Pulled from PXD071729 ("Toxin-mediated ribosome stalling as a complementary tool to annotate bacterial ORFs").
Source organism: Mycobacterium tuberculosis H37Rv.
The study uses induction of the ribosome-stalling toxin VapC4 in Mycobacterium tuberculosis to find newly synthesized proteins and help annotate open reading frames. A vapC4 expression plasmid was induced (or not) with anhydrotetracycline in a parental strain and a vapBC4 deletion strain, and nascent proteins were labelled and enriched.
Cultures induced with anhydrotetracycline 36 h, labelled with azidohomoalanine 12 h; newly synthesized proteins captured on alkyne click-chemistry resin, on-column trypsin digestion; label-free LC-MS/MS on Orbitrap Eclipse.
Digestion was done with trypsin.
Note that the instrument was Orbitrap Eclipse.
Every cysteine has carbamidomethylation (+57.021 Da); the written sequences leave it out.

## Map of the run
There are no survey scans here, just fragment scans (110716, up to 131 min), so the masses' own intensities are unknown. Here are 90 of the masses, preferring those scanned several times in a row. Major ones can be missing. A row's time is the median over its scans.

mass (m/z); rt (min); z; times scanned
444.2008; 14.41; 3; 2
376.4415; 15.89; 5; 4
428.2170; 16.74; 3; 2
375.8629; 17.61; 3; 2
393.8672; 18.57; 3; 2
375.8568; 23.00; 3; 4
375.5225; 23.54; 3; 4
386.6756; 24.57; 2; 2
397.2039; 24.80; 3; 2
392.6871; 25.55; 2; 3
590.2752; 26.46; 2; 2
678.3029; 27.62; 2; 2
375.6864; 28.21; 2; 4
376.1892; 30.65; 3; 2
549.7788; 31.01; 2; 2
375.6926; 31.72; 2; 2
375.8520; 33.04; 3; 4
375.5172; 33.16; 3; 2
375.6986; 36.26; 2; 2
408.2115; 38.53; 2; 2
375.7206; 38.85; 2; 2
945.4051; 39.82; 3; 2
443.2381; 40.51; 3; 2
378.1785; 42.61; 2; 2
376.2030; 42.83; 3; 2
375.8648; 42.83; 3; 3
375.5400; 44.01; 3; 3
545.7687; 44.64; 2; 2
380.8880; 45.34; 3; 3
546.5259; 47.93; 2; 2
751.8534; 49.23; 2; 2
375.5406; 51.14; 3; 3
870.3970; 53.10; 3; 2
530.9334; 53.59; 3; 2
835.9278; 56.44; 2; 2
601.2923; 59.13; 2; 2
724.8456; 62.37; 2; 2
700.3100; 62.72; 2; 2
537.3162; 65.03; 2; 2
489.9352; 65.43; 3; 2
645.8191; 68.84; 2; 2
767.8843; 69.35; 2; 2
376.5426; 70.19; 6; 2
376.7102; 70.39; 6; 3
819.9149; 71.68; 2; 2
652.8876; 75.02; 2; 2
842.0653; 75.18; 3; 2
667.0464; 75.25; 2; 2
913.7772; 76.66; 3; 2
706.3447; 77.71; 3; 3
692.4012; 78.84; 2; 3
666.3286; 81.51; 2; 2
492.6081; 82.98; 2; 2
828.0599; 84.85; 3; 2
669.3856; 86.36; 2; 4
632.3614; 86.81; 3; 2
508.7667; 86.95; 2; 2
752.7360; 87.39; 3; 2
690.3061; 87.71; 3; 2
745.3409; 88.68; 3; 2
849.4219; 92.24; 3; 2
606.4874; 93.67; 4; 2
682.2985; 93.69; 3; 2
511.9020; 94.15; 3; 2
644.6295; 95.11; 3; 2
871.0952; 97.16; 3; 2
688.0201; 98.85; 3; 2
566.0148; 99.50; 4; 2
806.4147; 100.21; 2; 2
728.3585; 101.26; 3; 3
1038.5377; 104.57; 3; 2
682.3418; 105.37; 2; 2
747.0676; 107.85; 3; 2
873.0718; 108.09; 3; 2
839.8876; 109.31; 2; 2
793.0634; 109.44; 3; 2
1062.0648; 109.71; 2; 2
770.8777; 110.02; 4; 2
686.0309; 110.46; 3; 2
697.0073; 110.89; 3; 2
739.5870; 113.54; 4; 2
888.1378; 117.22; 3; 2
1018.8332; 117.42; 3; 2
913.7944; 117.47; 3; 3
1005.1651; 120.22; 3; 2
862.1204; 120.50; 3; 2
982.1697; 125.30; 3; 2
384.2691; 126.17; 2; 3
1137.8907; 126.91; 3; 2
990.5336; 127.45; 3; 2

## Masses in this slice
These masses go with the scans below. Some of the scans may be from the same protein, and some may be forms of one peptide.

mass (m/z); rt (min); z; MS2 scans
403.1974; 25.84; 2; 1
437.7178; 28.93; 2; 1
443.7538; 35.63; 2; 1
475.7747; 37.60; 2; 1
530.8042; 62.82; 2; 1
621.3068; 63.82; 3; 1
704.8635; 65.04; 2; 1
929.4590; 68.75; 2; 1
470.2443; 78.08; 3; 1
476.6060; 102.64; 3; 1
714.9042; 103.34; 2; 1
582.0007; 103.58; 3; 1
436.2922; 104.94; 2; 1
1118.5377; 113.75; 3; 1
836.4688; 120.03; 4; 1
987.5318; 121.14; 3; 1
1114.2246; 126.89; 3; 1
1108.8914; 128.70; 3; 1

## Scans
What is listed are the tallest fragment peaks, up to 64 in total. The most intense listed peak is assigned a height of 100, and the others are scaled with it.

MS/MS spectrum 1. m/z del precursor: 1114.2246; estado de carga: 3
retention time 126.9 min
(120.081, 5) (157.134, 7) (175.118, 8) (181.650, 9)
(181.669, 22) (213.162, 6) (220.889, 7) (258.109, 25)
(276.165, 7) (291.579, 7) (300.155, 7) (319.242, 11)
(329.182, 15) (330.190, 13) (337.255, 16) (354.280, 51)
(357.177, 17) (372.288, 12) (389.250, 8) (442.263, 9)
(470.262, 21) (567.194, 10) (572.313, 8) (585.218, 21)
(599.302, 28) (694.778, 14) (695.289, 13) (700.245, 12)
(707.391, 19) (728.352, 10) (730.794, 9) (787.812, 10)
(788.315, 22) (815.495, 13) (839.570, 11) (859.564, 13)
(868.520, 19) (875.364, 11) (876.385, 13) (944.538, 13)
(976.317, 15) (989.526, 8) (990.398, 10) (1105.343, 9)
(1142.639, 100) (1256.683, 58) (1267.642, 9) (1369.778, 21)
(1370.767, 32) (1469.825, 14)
Peptide call: AADVLEEM[Oxidation]DPDDAADLLAVLNPTEAELLLTR with an M+1 precursor [very high]
Explained peaks: 175.118 -> y1, 276.165 -> y2, 389.250 -> y3, 815.495 -> y7, 944.538 -> y8, 1142.639 -> y10, 1256.683 -> y11, 1369.778 -> y12, 258.109 -> b3, 357.177 -> b4, 470.262 -> b5, 599.302 -> b6, 728.352 -> b7, 990.398 -> b9, 329.182 -> a4, 442.263 -> a5, 300.155 -> ADL internal

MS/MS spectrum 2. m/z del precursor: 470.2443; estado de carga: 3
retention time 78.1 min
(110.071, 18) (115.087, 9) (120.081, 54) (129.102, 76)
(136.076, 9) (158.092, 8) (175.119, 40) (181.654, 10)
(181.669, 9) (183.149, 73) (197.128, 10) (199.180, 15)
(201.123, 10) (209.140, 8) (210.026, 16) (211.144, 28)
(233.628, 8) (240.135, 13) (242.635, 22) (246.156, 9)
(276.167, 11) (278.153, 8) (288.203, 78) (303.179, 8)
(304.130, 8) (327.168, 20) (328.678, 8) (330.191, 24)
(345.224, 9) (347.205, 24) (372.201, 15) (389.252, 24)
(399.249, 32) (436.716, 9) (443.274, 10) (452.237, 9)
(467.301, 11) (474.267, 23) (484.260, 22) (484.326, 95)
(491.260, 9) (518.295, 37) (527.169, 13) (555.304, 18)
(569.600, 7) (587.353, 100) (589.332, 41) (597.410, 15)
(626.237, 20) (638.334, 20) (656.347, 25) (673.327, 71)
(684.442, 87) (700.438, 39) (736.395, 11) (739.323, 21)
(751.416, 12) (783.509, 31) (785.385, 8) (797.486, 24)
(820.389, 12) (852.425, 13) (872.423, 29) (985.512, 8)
Peptide call: RGASVSDFAEITR [very high]
Explained peaks: 175.119 -> y1, 276.167 -> y2, 389.252 -> y3, 518.295 -> y4, 589.332 -> y5, 736.395 -> y6, 372.201 -> b4, 673.327 -> b7, 820.389 -> b8, 158.092 -> y1-17, 120.081 -> immonium F
Another precursor seems to contribute: AAPILADLR (2+), giving 240.135 -> b3, 288.203 -> y2, 474.267 -> y4, 587.353 -> y5, 700.438 -> y6, 797.486 -> y7

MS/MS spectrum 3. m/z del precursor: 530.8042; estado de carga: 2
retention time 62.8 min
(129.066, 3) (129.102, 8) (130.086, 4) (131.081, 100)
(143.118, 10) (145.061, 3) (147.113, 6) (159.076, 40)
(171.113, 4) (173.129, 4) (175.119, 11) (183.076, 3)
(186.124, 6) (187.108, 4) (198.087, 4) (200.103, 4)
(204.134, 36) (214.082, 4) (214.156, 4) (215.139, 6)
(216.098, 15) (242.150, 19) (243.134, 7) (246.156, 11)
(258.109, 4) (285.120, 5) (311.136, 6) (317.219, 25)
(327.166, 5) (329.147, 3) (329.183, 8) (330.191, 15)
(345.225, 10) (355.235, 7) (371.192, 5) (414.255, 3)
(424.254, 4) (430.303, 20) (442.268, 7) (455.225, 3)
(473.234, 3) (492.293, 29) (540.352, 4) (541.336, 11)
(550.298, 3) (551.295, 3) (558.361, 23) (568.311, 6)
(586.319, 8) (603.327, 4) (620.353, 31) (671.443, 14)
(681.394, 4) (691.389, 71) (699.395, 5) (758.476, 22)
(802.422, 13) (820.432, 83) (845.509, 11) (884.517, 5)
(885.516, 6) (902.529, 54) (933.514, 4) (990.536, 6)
Peptide call: SAGSSIQLLGK [very high]
Explained peaks: 147.113 -> y1, 204.134 -> y2, 317.219 -> y3, 430.303 -> y4, 558.361 -> y5, 671.443 -> y6, 758.476 -> y7, 845.509 -> y8, 902.529 -> y9, 159.076 -> b2, 216.098 -> b3, 129.102 -> y1-18, 130.086 -> y1-17, 186.124 -> y2-18, 187.108 -> y2-17, 541.336 -> y5-17, 414.255 -> y8-18(2+), 884.517 -> y9-18, 198.087 -> b3-18, 285.120 -> b4-18, 131.081 -> a2, 143.118 -> LG-28 internal, 145.061 -> GS internal, 171.113 -> LG internal, 329.183 -> SIQ internal, 355.235 -> IQL internal, 442.268 -> SIQL internal
Another precursor seems to contribute: AGIEAQFVAR (2+), giving 129.066 -> b2, 175.119 -> y1, 242.150 -> b3, 246.156 -> y2, 345.225 -> y3, 371.192 -> b4, 492.293 -> y4, 620.353 -> y5, 691.389 -> y6, 820.432 -> y7, 933.514 -> y8, 990.536 -> y9

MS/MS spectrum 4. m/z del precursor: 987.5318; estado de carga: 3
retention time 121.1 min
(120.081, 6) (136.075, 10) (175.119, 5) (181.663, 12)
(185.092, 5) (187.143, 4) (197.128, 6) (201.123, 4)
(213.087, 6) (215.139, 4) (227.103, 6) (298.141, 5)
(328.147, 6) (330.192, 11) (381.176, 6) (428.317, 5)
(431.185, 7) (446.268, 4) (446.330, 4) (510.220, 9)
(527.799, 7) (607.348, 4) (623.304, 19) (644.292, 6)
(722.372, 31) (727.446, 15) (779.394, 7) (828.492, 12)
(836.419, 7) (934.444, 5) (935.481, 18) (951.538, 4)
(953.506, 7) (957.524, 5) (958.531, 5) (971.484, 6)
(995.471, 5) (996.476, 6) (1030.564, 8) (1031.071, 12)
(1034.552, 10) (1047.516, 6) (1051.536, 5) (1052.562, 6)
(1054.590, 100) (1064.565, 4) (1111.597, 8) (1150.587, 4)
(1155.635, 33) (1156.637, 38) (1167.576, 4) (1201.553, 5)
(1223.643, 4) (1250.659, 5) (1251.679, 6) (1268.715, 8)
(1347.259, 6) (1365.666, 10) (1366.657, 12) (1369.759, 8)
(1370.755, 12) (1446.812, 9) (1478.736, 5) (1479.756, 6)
Peptide call: DPPAELVGGVVDTDLLTLTPETPLAAVTR [very high]
Explained peaks: 175.119 -> y1, 446.268 -> y4, 727.446 -> y7, 828.492 -> y8, 957.524 -> y9, 1054.590 -> y10, 527.799 -> y10(2+), 1155.635 -> y11, 1268.715 -> y12, 1369.759 -> y13, 213.087 -> b2, 381.176 -> b4, 510.220 -> b5, 623.304 -> b6, 722.372 -> b7, 779.394 -> b8, 836.419 -> b9, 935.481 -> b10, 1034.552 -> b11, 1365.666 -> b14, 1478.736 -> b15, 1251.679 -> y12-17, 1111.597 -> y22-17(2+), 185.092 -> a2, 187.143 -> LT-28 internal, 197.128 -> LT-18 internal, 201.123 -> VT internal, 215.139 -> LT internal, 227.103 -> PE internal, 298.141 -> PAE internal, 328.147 -> TPE internal, 607.348 -> PPAELV internal, 958.531 -> y9 M+1, 1156.637 -> y11 M+1, 1366.657 -> b14 M+1, 1370.755 -> y13 M+1

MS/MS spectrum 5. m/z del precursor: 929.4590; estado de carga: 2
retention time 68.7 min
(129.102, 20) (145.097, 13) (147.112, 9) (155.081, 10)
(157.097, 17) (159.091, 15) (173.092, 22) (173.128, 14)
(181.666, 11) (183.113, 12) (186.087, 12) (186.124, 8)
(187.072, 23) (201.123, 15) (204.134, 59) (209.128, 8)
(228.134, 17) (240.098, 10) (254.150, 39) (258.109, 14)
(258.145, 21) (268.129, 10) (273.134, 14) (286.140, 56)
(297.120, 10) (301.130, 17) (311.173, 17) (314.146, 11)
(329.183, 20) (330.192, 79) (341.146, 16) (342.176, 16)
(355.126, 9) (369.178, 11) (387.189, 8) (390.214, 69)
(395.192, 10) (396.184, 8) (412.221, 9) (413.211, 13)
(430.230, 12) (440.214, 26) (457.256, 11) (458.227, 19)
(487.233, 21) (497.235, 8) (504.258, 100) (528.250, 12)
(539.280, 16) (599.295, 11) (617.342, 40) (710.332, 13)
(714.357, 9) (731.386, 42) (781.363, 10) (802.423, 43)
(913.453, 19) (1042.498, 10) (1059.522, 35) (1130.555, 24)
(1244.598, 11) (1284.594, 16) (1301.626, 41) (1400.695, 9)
Peptide call: ATVGEVGNAEQANINWGK [very high]
Explained peaks: 147.112 -> y1, 204.134 -> y2, 390.214 -> y3, 504.258 -> y4, 617.342 -> y5, 731.386 -> y6, 802.423 -> y7, 1059.522 -> y9, 1130.555 -> y10, 1244.598 -> y11, 1301.626 -> y12, 1400.695 -> y13, 173.092 -> b2, 329.183 -> b4, 458.227 -> b5, 129.102 -> y1-18, 186.124 -> y2-18, 487.233 -> y4-17, 714.357 -> y6-17, 913.453 -> y8-17, 1042.498 -> y9-17, 1284.594 -> y12-17, 155.081 -> b2-18, 254.150 -> b3-18, 311.173 -> b4-18, 440.214 -> b5-18, 539.280 -> b6-18, 145.097 -> a2, 430.230 -> a5, 157.097 -> VG internal, 173.128 -> TV-28 internal, 183.113 -> TV-18 internal, 186.087 -> NA internal, 187.072 -> GE internal, 201.123 -> TV internal, 228.134 -> NI internal, 240.098 -> EQ-18 internal, 258.109 -> EQ internal, 258.145 -> TVG internal, 268.129 -> VGE-18 internal, 273.134 -> NW-28 internal, 286.140 -> VGE internal, 301.130 -> NW internal, 314.146 -> QAN internal, 342.176 -> NIN internal, 387.189 -> TVGE internal, 159.091 -> immonium W

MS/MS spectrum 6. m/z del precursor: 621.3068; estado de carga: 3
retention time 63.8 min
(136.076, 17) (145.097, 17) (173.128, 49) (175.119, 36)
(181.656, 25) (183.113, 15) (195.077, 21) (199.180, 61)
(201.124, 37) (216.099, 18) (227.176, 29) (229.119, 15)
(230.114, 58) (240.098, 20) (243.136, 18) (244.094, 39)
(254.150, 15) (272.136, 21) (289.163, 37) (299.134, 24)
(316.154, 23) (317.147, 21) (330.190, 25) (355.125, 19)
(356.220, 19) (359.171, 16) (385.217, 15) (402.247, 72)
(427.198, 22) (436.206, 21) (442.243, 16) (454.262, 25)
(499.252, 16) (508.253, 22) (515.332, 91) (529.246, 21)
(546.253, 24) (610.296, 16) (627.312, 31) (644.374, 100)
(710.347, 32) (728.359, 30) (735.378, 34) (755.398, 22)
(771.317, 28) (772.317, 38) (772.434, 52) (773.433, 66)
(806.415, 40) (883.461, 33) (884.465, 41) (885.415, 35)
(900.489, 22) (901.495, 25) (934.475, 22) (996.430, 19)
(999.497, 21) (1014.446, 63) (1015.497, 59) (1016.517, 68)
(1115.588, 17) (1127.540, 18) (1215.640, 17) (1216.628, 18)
Peptide call: ATVGEVGNAEQANINW[Trp->Kynurenin]GK [very low]
Explained peaks: 508.253 -> y4, 735.378 -> y6, 806.415 -> y7, 934.475 -> y8, 728.359 -> b8, 1127.540 -> b12, 254.150 -> b3-18, 710.347 -> b8-18, 145.097 -> a2

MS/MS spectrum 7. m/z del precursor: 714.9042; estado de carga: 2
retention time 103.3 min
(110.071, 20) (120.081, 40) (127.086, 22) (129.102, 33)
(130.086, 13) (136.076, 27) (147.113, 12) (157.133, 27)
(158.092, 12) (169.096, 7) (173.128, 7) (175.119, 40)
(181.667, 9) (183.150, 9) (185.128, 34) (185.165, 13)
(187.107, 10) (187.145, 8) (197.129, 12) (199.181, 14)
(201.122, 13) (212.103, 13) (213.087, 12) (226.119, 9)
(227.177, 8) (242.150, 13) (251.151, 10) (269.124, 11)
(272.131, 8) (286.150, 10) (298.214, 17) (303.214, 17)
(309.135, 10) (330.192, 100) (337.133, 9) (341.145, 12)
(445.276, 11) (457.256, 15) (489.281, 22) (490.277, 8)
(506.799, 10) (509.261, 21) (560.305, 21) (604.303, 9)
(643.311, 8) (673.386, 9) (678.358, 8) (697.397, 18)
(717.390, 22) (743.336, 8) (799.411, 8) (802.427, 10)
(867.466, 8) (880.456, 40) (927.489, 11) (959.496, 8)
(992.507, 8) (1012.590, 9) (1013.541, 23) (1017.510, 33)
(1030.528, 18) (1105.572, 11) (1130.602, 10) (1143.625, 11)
Peptide call: IALLHYLDGEKR with an M+1 precursor [very high]
Explained peaks: 175.119 -> y1, 303.214 -> y2, 489.281 -> y4, 604.303 -> y5, 717.390 -> y6, 880.456 -> y7, 1017.510 -> y8, 509.261 -> y8(2+), 1130.602 -> y9, 185.128 -> b2, 298.214 -> b3, 158.092 -> y1-17, 157.133 -> a2, 110.071 -> immonium H, 136.076 -> immonium Y

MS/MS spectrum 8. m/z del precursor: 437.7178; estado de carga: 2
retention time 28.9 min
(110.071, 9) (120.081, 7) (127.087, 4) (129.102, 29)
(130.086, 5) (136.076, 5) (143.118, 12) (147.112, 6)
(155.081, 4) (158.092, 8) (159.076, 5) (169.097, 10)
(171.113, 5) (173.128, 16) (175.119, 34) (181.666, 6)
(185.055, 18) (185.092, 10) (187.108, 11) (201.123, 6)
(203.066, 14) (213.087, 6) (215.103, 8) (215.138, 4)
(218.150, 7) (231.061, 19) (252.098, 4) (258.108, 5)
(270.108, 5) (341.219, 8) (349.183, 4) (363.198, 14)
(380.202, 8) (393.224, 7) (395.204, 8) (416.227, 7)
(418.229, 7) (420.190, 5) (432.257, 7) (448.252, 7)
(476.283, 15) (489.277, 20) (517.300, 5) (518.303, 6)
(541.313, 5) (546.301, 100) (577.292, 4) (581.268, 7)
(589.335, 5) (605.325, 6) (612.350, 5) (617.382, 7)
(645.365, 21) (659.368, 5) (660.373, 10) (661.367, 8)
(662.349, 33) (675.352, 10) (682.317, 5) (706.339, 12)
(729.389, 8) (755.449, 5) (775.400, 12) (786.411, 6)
Peptide call: DPGELSTR [very high]
Explained peaks: 175.119 -> y1, 363.198 -> y3, 476.283 -> y4, 605.325 -> y5, 662.349 -> y6, 380.202 -> y7(2+), 213.087 -> b2, 270.108 -> b3, 158.092 -> y1-17, 252.098 -> b3-18, 185.092 -> a2

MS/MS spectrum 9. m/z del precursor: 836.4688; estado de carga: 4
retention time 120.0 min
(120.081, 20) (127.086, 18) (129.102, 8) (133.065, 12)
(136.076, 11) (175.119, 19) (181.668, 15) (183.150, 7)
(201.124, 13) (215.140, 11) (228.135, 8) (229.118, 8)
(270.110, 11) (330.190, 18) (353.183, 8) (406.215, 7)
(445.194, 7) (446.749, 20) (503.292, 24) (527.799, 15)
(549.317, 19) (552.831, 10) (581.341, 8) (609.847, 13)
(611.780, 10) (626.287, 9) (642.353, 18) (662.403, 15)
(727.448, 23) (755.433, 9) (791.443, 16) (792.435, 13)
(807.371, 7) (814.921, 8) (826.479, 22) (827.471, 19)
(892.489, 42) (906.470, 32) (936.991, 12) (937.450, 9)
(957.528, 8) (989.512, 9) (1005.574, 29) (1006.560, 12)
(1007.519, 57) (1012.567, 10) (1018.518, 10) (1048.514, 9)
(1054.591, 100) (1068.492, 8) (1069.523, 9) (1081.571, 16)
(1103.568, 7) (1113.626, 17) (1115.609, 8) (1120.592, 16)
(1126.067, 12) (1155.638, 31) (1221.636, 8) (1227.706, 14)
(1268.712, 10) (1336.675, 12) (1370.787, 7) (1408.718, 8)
Compared with scan 4, the neutral mass is about 382.27 Da heavier. Recurring here: that scan's y1, y7, y10, y10(2+), y11 and y12. Moved by the same mass: that scan's b5 to 892.489 (b8 here), b6 to 1005.574 (b9 here).
Peptide call: LLRDPPAELVGGVVDTDLLTLTPETPLAAVTR [high]
Explained peaks: 175.119 -> y1, 727.448 -> y7, 1054.591 -> y10, 527.799 -> y10(2+), 1155.638 -> y11, 1268.712 -> y12, 892.489 -> b8, 446.749 -> b8(2+), 1005.574 -> b9, 503.292 -> b9(2+), 552.831 -> b10(2+), 581.341 -> b11(2+), 609.847 -> b12(2+), 445.194 -> DTDL internal

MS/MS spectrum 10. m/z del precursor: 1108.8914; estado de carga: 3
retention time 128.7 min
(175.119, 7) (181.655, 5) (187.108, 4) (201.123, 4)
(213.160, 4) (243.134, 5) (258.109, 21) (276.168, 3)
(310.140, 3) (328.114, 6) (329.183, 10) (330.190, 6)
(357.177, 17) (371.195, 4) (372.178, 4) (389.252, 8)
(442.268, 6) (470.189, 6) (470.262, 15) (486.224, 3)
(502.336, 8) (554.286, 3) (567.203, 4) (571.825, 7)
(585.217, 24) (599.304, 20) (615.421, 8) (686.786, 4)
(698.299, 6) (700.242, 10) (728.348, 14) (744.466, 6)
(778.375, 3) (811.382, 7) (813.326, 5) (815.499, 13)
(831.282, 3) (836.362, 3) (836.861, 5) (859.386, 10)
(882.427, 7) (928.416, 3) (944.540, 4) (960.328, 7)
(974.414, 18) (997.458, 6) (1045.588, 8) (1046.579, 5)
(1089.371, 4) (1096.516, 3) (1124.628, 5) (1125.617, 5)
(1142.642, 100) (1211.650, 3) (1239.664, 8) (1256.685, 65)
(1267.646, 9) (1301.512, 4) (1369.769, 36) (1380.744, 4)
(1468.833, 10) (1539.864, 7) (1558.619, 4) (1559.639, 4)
Peptide call: AADVLEEMDPDDAADLLAVLNPTEAELLLTR with an M+1 precursor [very high]
Explained peaks: 175.119 -> y1, 276.168 -> y2, 389.252 -> y3, 502.336 -> y4, 615.421 -> y5, 744.466 -> y6, 815.499 -> y7, 944.540 -> y8, 1045.588 -> y9, 1142.642 -> y10, 571.825 -> y10(2+), 1256.685 -> y11, 1369.769 -> y12, 1468.833 -> y13, 1539.864 -> y14, 258.109 -> b3, 357.177 -> b4, 470.262 -> b5, 599.304 -> b6, 728.348 -> b7, 859.386 -> b8, 974.414 -> b9, 1301.512 -> b12, 1558.619 -> b15, 1124.628 -> y10-18, 1125.617 -> y10-17, 1239.664 -> y11-17, 329.183 -> a4, 442.268 -> a5, 213.160 -> VL internal, 243.134 -> LE internal, 328.114 -> DPD internal, 371.195 -> AADL internal, 372.178 -> LEE internal, 470.189 -> PDDAA internal, 585.217 -> PDDAAD internal

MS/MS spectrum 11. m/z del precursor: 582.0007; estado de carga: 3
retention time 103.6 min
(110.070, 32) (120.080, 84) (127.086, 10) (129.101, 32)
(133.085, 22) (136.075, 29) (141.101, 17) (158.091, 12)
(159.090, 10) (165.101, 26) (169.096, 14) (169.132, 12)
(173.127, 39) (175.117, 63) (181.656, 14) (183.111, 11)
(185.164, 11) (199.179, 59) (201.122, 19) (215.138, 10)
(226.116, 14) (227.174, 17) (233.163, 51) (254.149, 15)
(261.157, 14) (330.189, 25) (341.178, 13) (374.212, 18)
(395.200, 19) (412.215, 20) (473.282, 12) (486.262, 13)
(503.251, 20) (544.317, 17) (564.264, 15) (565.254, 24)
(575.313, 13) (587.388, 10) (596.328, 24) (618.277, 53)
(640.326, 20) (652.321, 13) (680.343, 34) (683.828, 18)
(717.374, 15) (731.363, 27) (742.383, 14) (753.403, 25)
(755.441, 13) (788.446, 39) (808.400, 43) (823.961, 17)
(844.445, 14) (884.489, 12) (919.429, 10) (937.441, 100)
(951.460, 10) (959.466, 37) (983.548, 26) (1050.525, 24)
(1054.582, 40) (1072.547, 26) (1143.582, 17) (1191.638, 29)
Peptide call: PAGTLIHAVELRPGGGAK [very high]
Explained peaks: 486.262 -> y6, 755.441 -> y8, 884.489 -> y9, 983.548 -> y10, 1054.582 -> y11, 1191.638 -> y12, 596.328 -> y12(2+), 788.446 -> y16(2+), 823.961 -> y17(2+), 169.096 -> b2, 226.116 -> b3, 129.101 -> y1-18, 201.122 -> y2-17, 141.101 -> a2, 110.070 -> immonium H

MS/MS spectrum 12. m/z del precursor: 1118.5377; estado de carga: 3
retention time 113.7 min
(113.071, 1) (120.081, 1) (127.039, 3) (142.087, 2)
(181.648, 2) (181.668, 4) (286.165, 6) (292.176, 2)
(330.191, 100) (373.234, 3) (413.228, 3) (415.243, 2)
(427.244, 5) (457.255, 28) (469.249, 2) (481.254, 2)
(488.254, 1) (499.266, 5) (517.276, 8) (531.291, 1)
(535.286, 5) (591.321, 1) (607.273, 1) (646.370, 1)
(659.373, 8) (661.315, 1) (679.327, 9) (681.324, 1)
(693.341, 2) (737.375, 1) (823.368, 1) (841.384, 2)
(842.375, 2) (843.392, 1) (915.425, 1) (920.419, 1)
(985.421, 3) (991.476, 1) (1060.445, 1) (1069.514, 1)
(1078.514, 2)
Peptide call: no confident match

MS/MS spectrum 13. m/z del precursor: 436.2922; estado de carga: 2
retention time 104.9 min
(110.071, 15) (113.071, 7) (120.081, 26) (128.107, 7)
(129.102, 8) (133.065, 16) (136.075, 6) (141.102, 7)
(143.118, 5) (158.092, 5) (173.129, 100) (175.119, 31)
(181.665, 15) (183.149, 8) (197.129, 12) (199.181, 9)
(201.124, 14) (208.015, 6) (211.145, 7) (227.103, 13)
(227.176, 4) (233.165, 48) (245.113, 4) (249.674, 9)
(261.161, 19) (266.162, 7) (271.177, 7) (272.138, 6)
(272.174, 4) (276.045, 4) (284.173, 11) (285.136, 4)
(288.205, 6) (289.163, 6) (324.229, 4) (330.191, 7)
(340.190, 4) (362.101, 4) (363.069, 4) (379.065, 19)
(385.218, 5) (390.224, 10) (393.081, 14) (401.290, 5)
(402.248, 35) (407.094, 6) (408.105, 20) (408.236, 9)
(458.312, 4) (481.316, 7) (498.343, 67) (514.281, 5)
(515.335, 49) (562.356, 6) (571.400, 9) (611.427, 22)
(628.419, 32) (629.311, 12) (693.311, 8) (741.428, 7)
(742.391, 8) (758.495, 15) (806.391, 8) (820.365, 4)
Peptide call: IFIPILR [very high]
Explained peaks: 175.119 -> y1, 288.205 -> y2, 401.290 -> y3, 498.343 -> y4, 249.674 -> y4(2+), 611.427 -> y5, 758.495 -> y6, 261.161 -> b2, 158.092 -> y1-17, 271.177 -> y2-17, 481.316 -> y4-17, 233.165 -> a2, 324.229 -> IPI internal, 120.081 -> immonium F

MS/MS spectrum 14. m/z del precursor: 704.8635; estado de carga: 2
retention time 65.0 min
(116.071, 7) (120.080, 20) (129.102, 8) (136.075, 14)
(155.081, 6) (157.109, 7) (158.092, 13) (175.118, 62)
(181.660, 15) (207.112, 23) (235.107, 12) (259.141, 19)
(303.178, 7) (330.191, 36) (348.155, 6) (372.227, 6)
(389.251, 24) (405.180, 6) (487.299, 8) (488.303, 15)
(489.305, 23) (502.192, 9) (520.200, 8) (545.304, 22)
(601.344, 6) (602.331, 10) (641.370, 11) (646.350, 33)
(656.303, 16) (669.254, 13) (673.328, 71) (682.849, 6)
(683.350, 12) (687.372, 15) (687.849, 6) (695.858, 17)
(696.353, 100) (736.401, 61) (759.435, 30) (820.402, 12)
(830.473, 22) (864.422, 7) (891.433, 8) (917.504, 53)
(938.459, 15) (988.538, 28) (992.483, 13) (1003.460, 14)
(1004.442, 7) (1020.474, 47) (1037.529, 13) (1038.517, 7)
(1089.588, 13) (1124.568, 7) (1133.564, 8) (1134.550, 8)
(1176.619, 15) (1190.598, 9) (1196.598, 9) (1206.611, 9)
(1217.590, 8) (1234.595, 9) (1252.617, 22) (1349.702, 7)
Same neutral mass as scan 2, at another charge, but 13 min earlier. The peaks in common include scan 2's b7, b8, y1, y3 and y6.
Peptide call: RGASVSDFAEITR [very high]
Explained peaks: 175.118 -> y1, 389.251 -> y3, 736.401 -> y6, 938.459 -> y8, 1037.529 -> y9, 1124.568 -> y10, 1252.617 -> y12, 673.328 -> b7, 820.402 -> b8, 891.433 -> b9, 1020.474 -> b10, 1133.564 -> b11, 1234.595 -> b12, 157.109 -> y1-18, 158.092 -> y1-17, 259.141 -> y2-17, 372.227 -> y3-17, 656.303 -> b7-17, 1003.460 -> b10-17, 1217.590 -> b12-17, 992.483 -> a10, 1206.611 -> a12, 695.858 -> parent-18(2+), 696.353 -> parent-17(2+), 348.155 -> FAE internal, 120.080 -> immonium F

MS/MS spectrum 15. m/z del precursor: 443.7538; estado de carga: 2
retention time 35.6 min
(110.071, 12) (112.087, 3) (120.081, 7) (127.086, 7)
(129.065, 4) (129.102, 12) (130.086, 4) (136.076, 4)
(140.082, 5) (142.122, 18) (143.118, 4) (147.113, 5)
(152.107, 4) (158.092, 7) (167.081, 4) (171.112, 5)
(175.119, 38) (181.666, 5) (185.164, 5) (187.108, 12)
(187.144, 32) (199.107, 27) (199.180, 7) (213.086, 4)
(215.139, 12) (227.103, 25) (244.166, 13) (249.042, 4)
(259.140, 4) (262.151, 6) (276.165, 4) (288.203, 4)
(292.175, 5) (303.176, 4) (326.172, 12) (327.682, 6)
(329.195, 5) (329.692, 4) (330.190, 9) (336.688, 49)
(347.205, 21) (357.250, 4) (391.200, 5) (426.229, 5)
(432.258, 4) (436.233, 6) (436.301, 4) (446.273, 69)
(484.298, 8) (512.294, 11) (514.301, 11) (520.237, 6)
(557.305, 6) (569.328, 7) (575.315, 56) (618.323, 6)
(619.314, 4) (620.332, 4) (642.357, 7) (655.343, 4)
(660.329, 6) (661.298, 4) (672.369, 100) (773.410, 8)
Peptide call: ITPEVATR [very high]
Explained peaks: 175.119 -> y1, 276.165 -> y2, 347.205 -> y3, 446.273 -> y4, 575.315 -> y5, 672.369 -> y6, 336.688 -> y6(2+), 773.410 -> y7, 215.139 -> b2, 158.092 -> y1-17, 259.140 -> y2-17, 329.195 -> y3-18, 557.305 -> y5-18, 655.343 -> y6-17, 327.682 -> y6-18(2+), 187.144 -> a2, 143.118 -> VA-28 internal, 171.112 -> VA internal, 199.107 -> TP internal, 227.103 -> PE internal, 326.172 -> PEV internal, 112.087 -> immonium R-17

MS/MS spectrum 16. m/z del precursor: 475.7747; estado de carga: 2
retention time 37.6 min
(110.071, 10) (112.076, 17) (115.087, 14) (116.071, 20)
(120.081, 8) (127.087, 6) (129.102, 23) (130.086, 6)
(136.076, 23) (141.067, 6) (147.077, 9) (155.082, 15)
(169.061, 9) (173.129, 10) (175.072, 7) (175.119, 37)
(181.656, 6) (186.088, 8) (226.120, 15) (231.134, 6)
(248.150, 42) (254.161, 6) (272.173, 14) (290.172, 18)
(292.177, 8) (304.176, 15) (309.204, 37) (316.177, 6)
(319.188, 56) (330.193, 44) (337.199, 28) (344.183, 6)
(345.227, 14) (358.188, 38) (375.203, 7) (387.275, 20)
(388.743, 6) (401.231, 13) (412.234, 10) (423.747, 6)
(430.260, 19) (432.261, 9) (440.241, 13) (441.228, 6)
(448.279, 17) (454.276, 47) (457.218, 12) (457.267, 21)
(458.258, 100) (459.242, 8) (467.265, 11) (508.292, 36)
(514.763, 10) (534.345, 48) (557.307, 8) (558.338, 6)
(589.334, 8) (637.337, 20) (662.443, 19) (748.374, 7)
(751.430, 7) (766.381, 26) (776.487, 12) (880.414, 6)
Peptide call: SSNKFIVR [very high]
Explained peaks: 175.119 -> y1, 387.275 -> y3, 534.345 -> y4, 662.443 -> y5, 776.487 -> y6, 388.743 -> y6(2+), 432.261 -> y7(2+), 175.072 -> b2, 423.747 -> y7-17(2+), 147.077 -> a2, 467.265 -> parent-17(2+), 120.081 -> immonium F

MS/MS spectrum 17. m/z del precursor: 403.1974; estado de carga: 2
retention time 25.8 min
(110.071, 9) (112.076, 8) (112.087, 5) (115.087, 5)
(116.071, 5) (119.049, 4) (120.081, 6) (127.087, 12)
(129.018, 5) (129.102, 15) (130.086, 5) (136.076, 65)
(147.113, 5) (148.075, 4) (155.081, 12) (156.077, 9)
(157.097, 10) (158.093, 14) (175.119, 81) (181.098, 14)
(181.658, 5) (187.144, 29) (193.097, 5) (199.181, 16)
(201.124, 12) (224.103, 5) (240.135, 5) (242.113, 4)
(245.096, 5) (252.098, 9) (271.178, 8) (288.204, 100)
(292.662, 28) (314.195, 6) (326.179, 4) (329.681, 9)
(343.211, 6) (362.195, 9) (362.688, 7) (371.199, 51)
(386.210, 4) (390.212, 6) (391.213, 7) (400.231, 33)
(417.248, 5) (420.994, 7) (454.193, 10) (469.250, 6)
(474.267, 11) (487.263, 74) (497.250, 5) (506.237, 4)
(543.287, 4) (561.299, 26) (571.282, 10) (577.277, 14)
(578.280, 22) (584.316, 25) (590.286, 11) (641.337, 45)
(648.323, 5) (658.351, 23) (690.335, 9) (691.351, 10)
Peptide call: M[Oxidation]PSGEIR [very high]
Explained peaks: 175.119 -> y1, 288.204 -> y2, 417.248 -> y3, 474.267 -> y4, 561.299 -> y5, 658.351 -> y6, 329.681 -> y6(2+), 245.096 -> b2, 158.093 -> y1-17, 271.178 -> y2-17, 543.287 -> y5-18, 181.098 -> b2-64, 454.193 -> b5-64, 371.199 -> parent-64(2+), 224.103 -> PSG-18 internal, 242.113 -> PSG internal, 112.087 -> immonium R-17
Another precursor seems to contribute: YGPSGPAR (2+), giving 343.211 -> y3, 400.231 -> y4, 487.263 -> y5, 584.316 -> y6, 641.337 -> y7

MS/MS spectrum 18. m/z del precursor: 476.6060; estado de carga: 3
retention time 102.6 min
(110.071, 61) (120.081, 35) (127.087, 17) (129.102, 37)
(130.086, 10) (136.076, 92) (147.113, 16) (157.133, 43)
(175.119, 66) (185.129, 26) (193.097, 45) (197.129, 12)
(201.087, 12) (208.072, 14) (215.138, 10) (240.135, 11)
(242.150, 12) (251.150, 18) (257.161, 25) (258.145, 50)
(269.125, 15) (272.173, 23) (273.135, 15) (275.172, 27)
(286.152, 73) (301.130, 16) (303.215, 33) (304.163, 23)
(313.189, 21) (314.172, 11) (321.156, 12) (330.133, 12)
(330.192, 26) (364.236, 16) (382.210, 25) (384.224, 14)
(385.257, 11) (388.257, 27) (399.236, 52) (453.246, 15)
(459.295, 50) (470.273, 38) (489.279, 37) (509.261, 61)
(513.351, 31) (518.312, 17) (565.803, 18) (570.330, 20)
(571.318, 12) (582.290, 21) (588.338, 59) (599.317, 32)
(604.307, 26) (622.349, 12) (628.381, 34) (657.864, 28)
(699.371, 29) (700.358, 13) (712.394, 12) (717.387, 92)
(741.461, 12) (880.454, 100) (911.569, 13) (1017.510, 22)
Peptide call: IALLHYLDGEKR [very high]
Explained peaks: 175.119 -> y1, 303.215 -> y2, 489.279 -> y4, 604.307 -> y5, 717.387 -> y6, 880.454 -> y7, 1017.510 -> y8, 509.261 -> y8(2+), 565.803 -> y9(2+), 622.349 -> y10(2+), 657.864 -> y11(2+), 185.129 -> b2, 470.273 -> b8(2+), 700.358 -> y6-17, 157.133 -> a2, 240.135 -> EK-18 internal, 251.150 -> LH internal, 258.145 -> EK internal, 273.135 -> HY-28 internal, 301.130 -> HY internal, 364.236 -> LLH internal, 110.071 -> immonium H, 136.076 -> immonium Y

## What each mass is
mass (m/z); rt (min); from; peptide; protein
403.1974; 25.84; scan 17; M[Oxidation]PSGEIR; rplB
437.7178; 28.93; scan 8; DPGELSTR; mftC
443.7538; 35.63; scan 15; ITPEVATR; mftC
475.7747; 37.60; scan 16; SSNKFIVR; rplB
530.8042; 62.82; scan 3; SAGSSIQLLGK; rplB
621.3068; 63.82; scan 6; ATVGEVGNAEQANINW[Trp->Kynurenin]GK (only a guess); rplB, if the peptide is right
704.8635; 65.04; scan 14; RGASVSDFAEITR; rplB
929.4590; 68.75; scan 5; ATVGEVGNAEQANINWGK; rplB
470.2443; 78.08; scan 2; RGASVSDFAEITR; rplB
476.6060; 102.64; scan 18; IALLHYLDGEKR; rplB
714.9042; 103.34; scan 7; IALLHYLDGEKR with an M+1 precursor; rplB
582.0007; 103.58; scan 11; PAGTLIHAVELRPGGGAK; rplB
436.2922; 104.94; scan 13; IFIPILR; Conserved protein (O86315)
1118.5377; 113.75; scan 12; unlabelled; -
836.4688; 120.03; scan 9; LLRDPPAELVGGVVDTDLLTLTPETPLAAVTR; Conserved protein (O86315)
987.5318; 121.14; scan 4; DPPAELVGGVVDTDLLTLTPETPLAAVTR; Conserved protein (O86315)
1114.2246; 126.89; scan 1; AADVLEEM[Oxidation]DPDDAADLLAVLNPTEAELLLTR with an M+1 precursor; Conserved protein (O86315)
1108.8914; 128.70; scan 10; AADVLEEMDPDDAADLLAVLNPTEAELLLTR with an M+1 precursor; Conserved protein (O86315)

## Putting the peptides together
- Scans 1, 4, 9, 10 and 13: 4 peptides of Conserved protein (Rv1232c, O86315). These scans cover residues 57-63, 237-267 and 347-378 of its 435 residues.
- Scans 2, 3, 5, 7, 11, 14, 16, 17 and 18: 7 peptides of Large ribosomal subunit protein uL2 (rplB, P9WHA5). These scans cover residues 14-26, 92-103, 137-154, 158-168, 177-183, 191-208 and 263-270 of its 280 residues. Scan 6 may belong here too.
- Scans 8 and 15: 2 peptides of Mycofactocin maturase MftC (mftC, P9WJ79). These scans cover residues 45-52 and 105-112 of its 391 residues.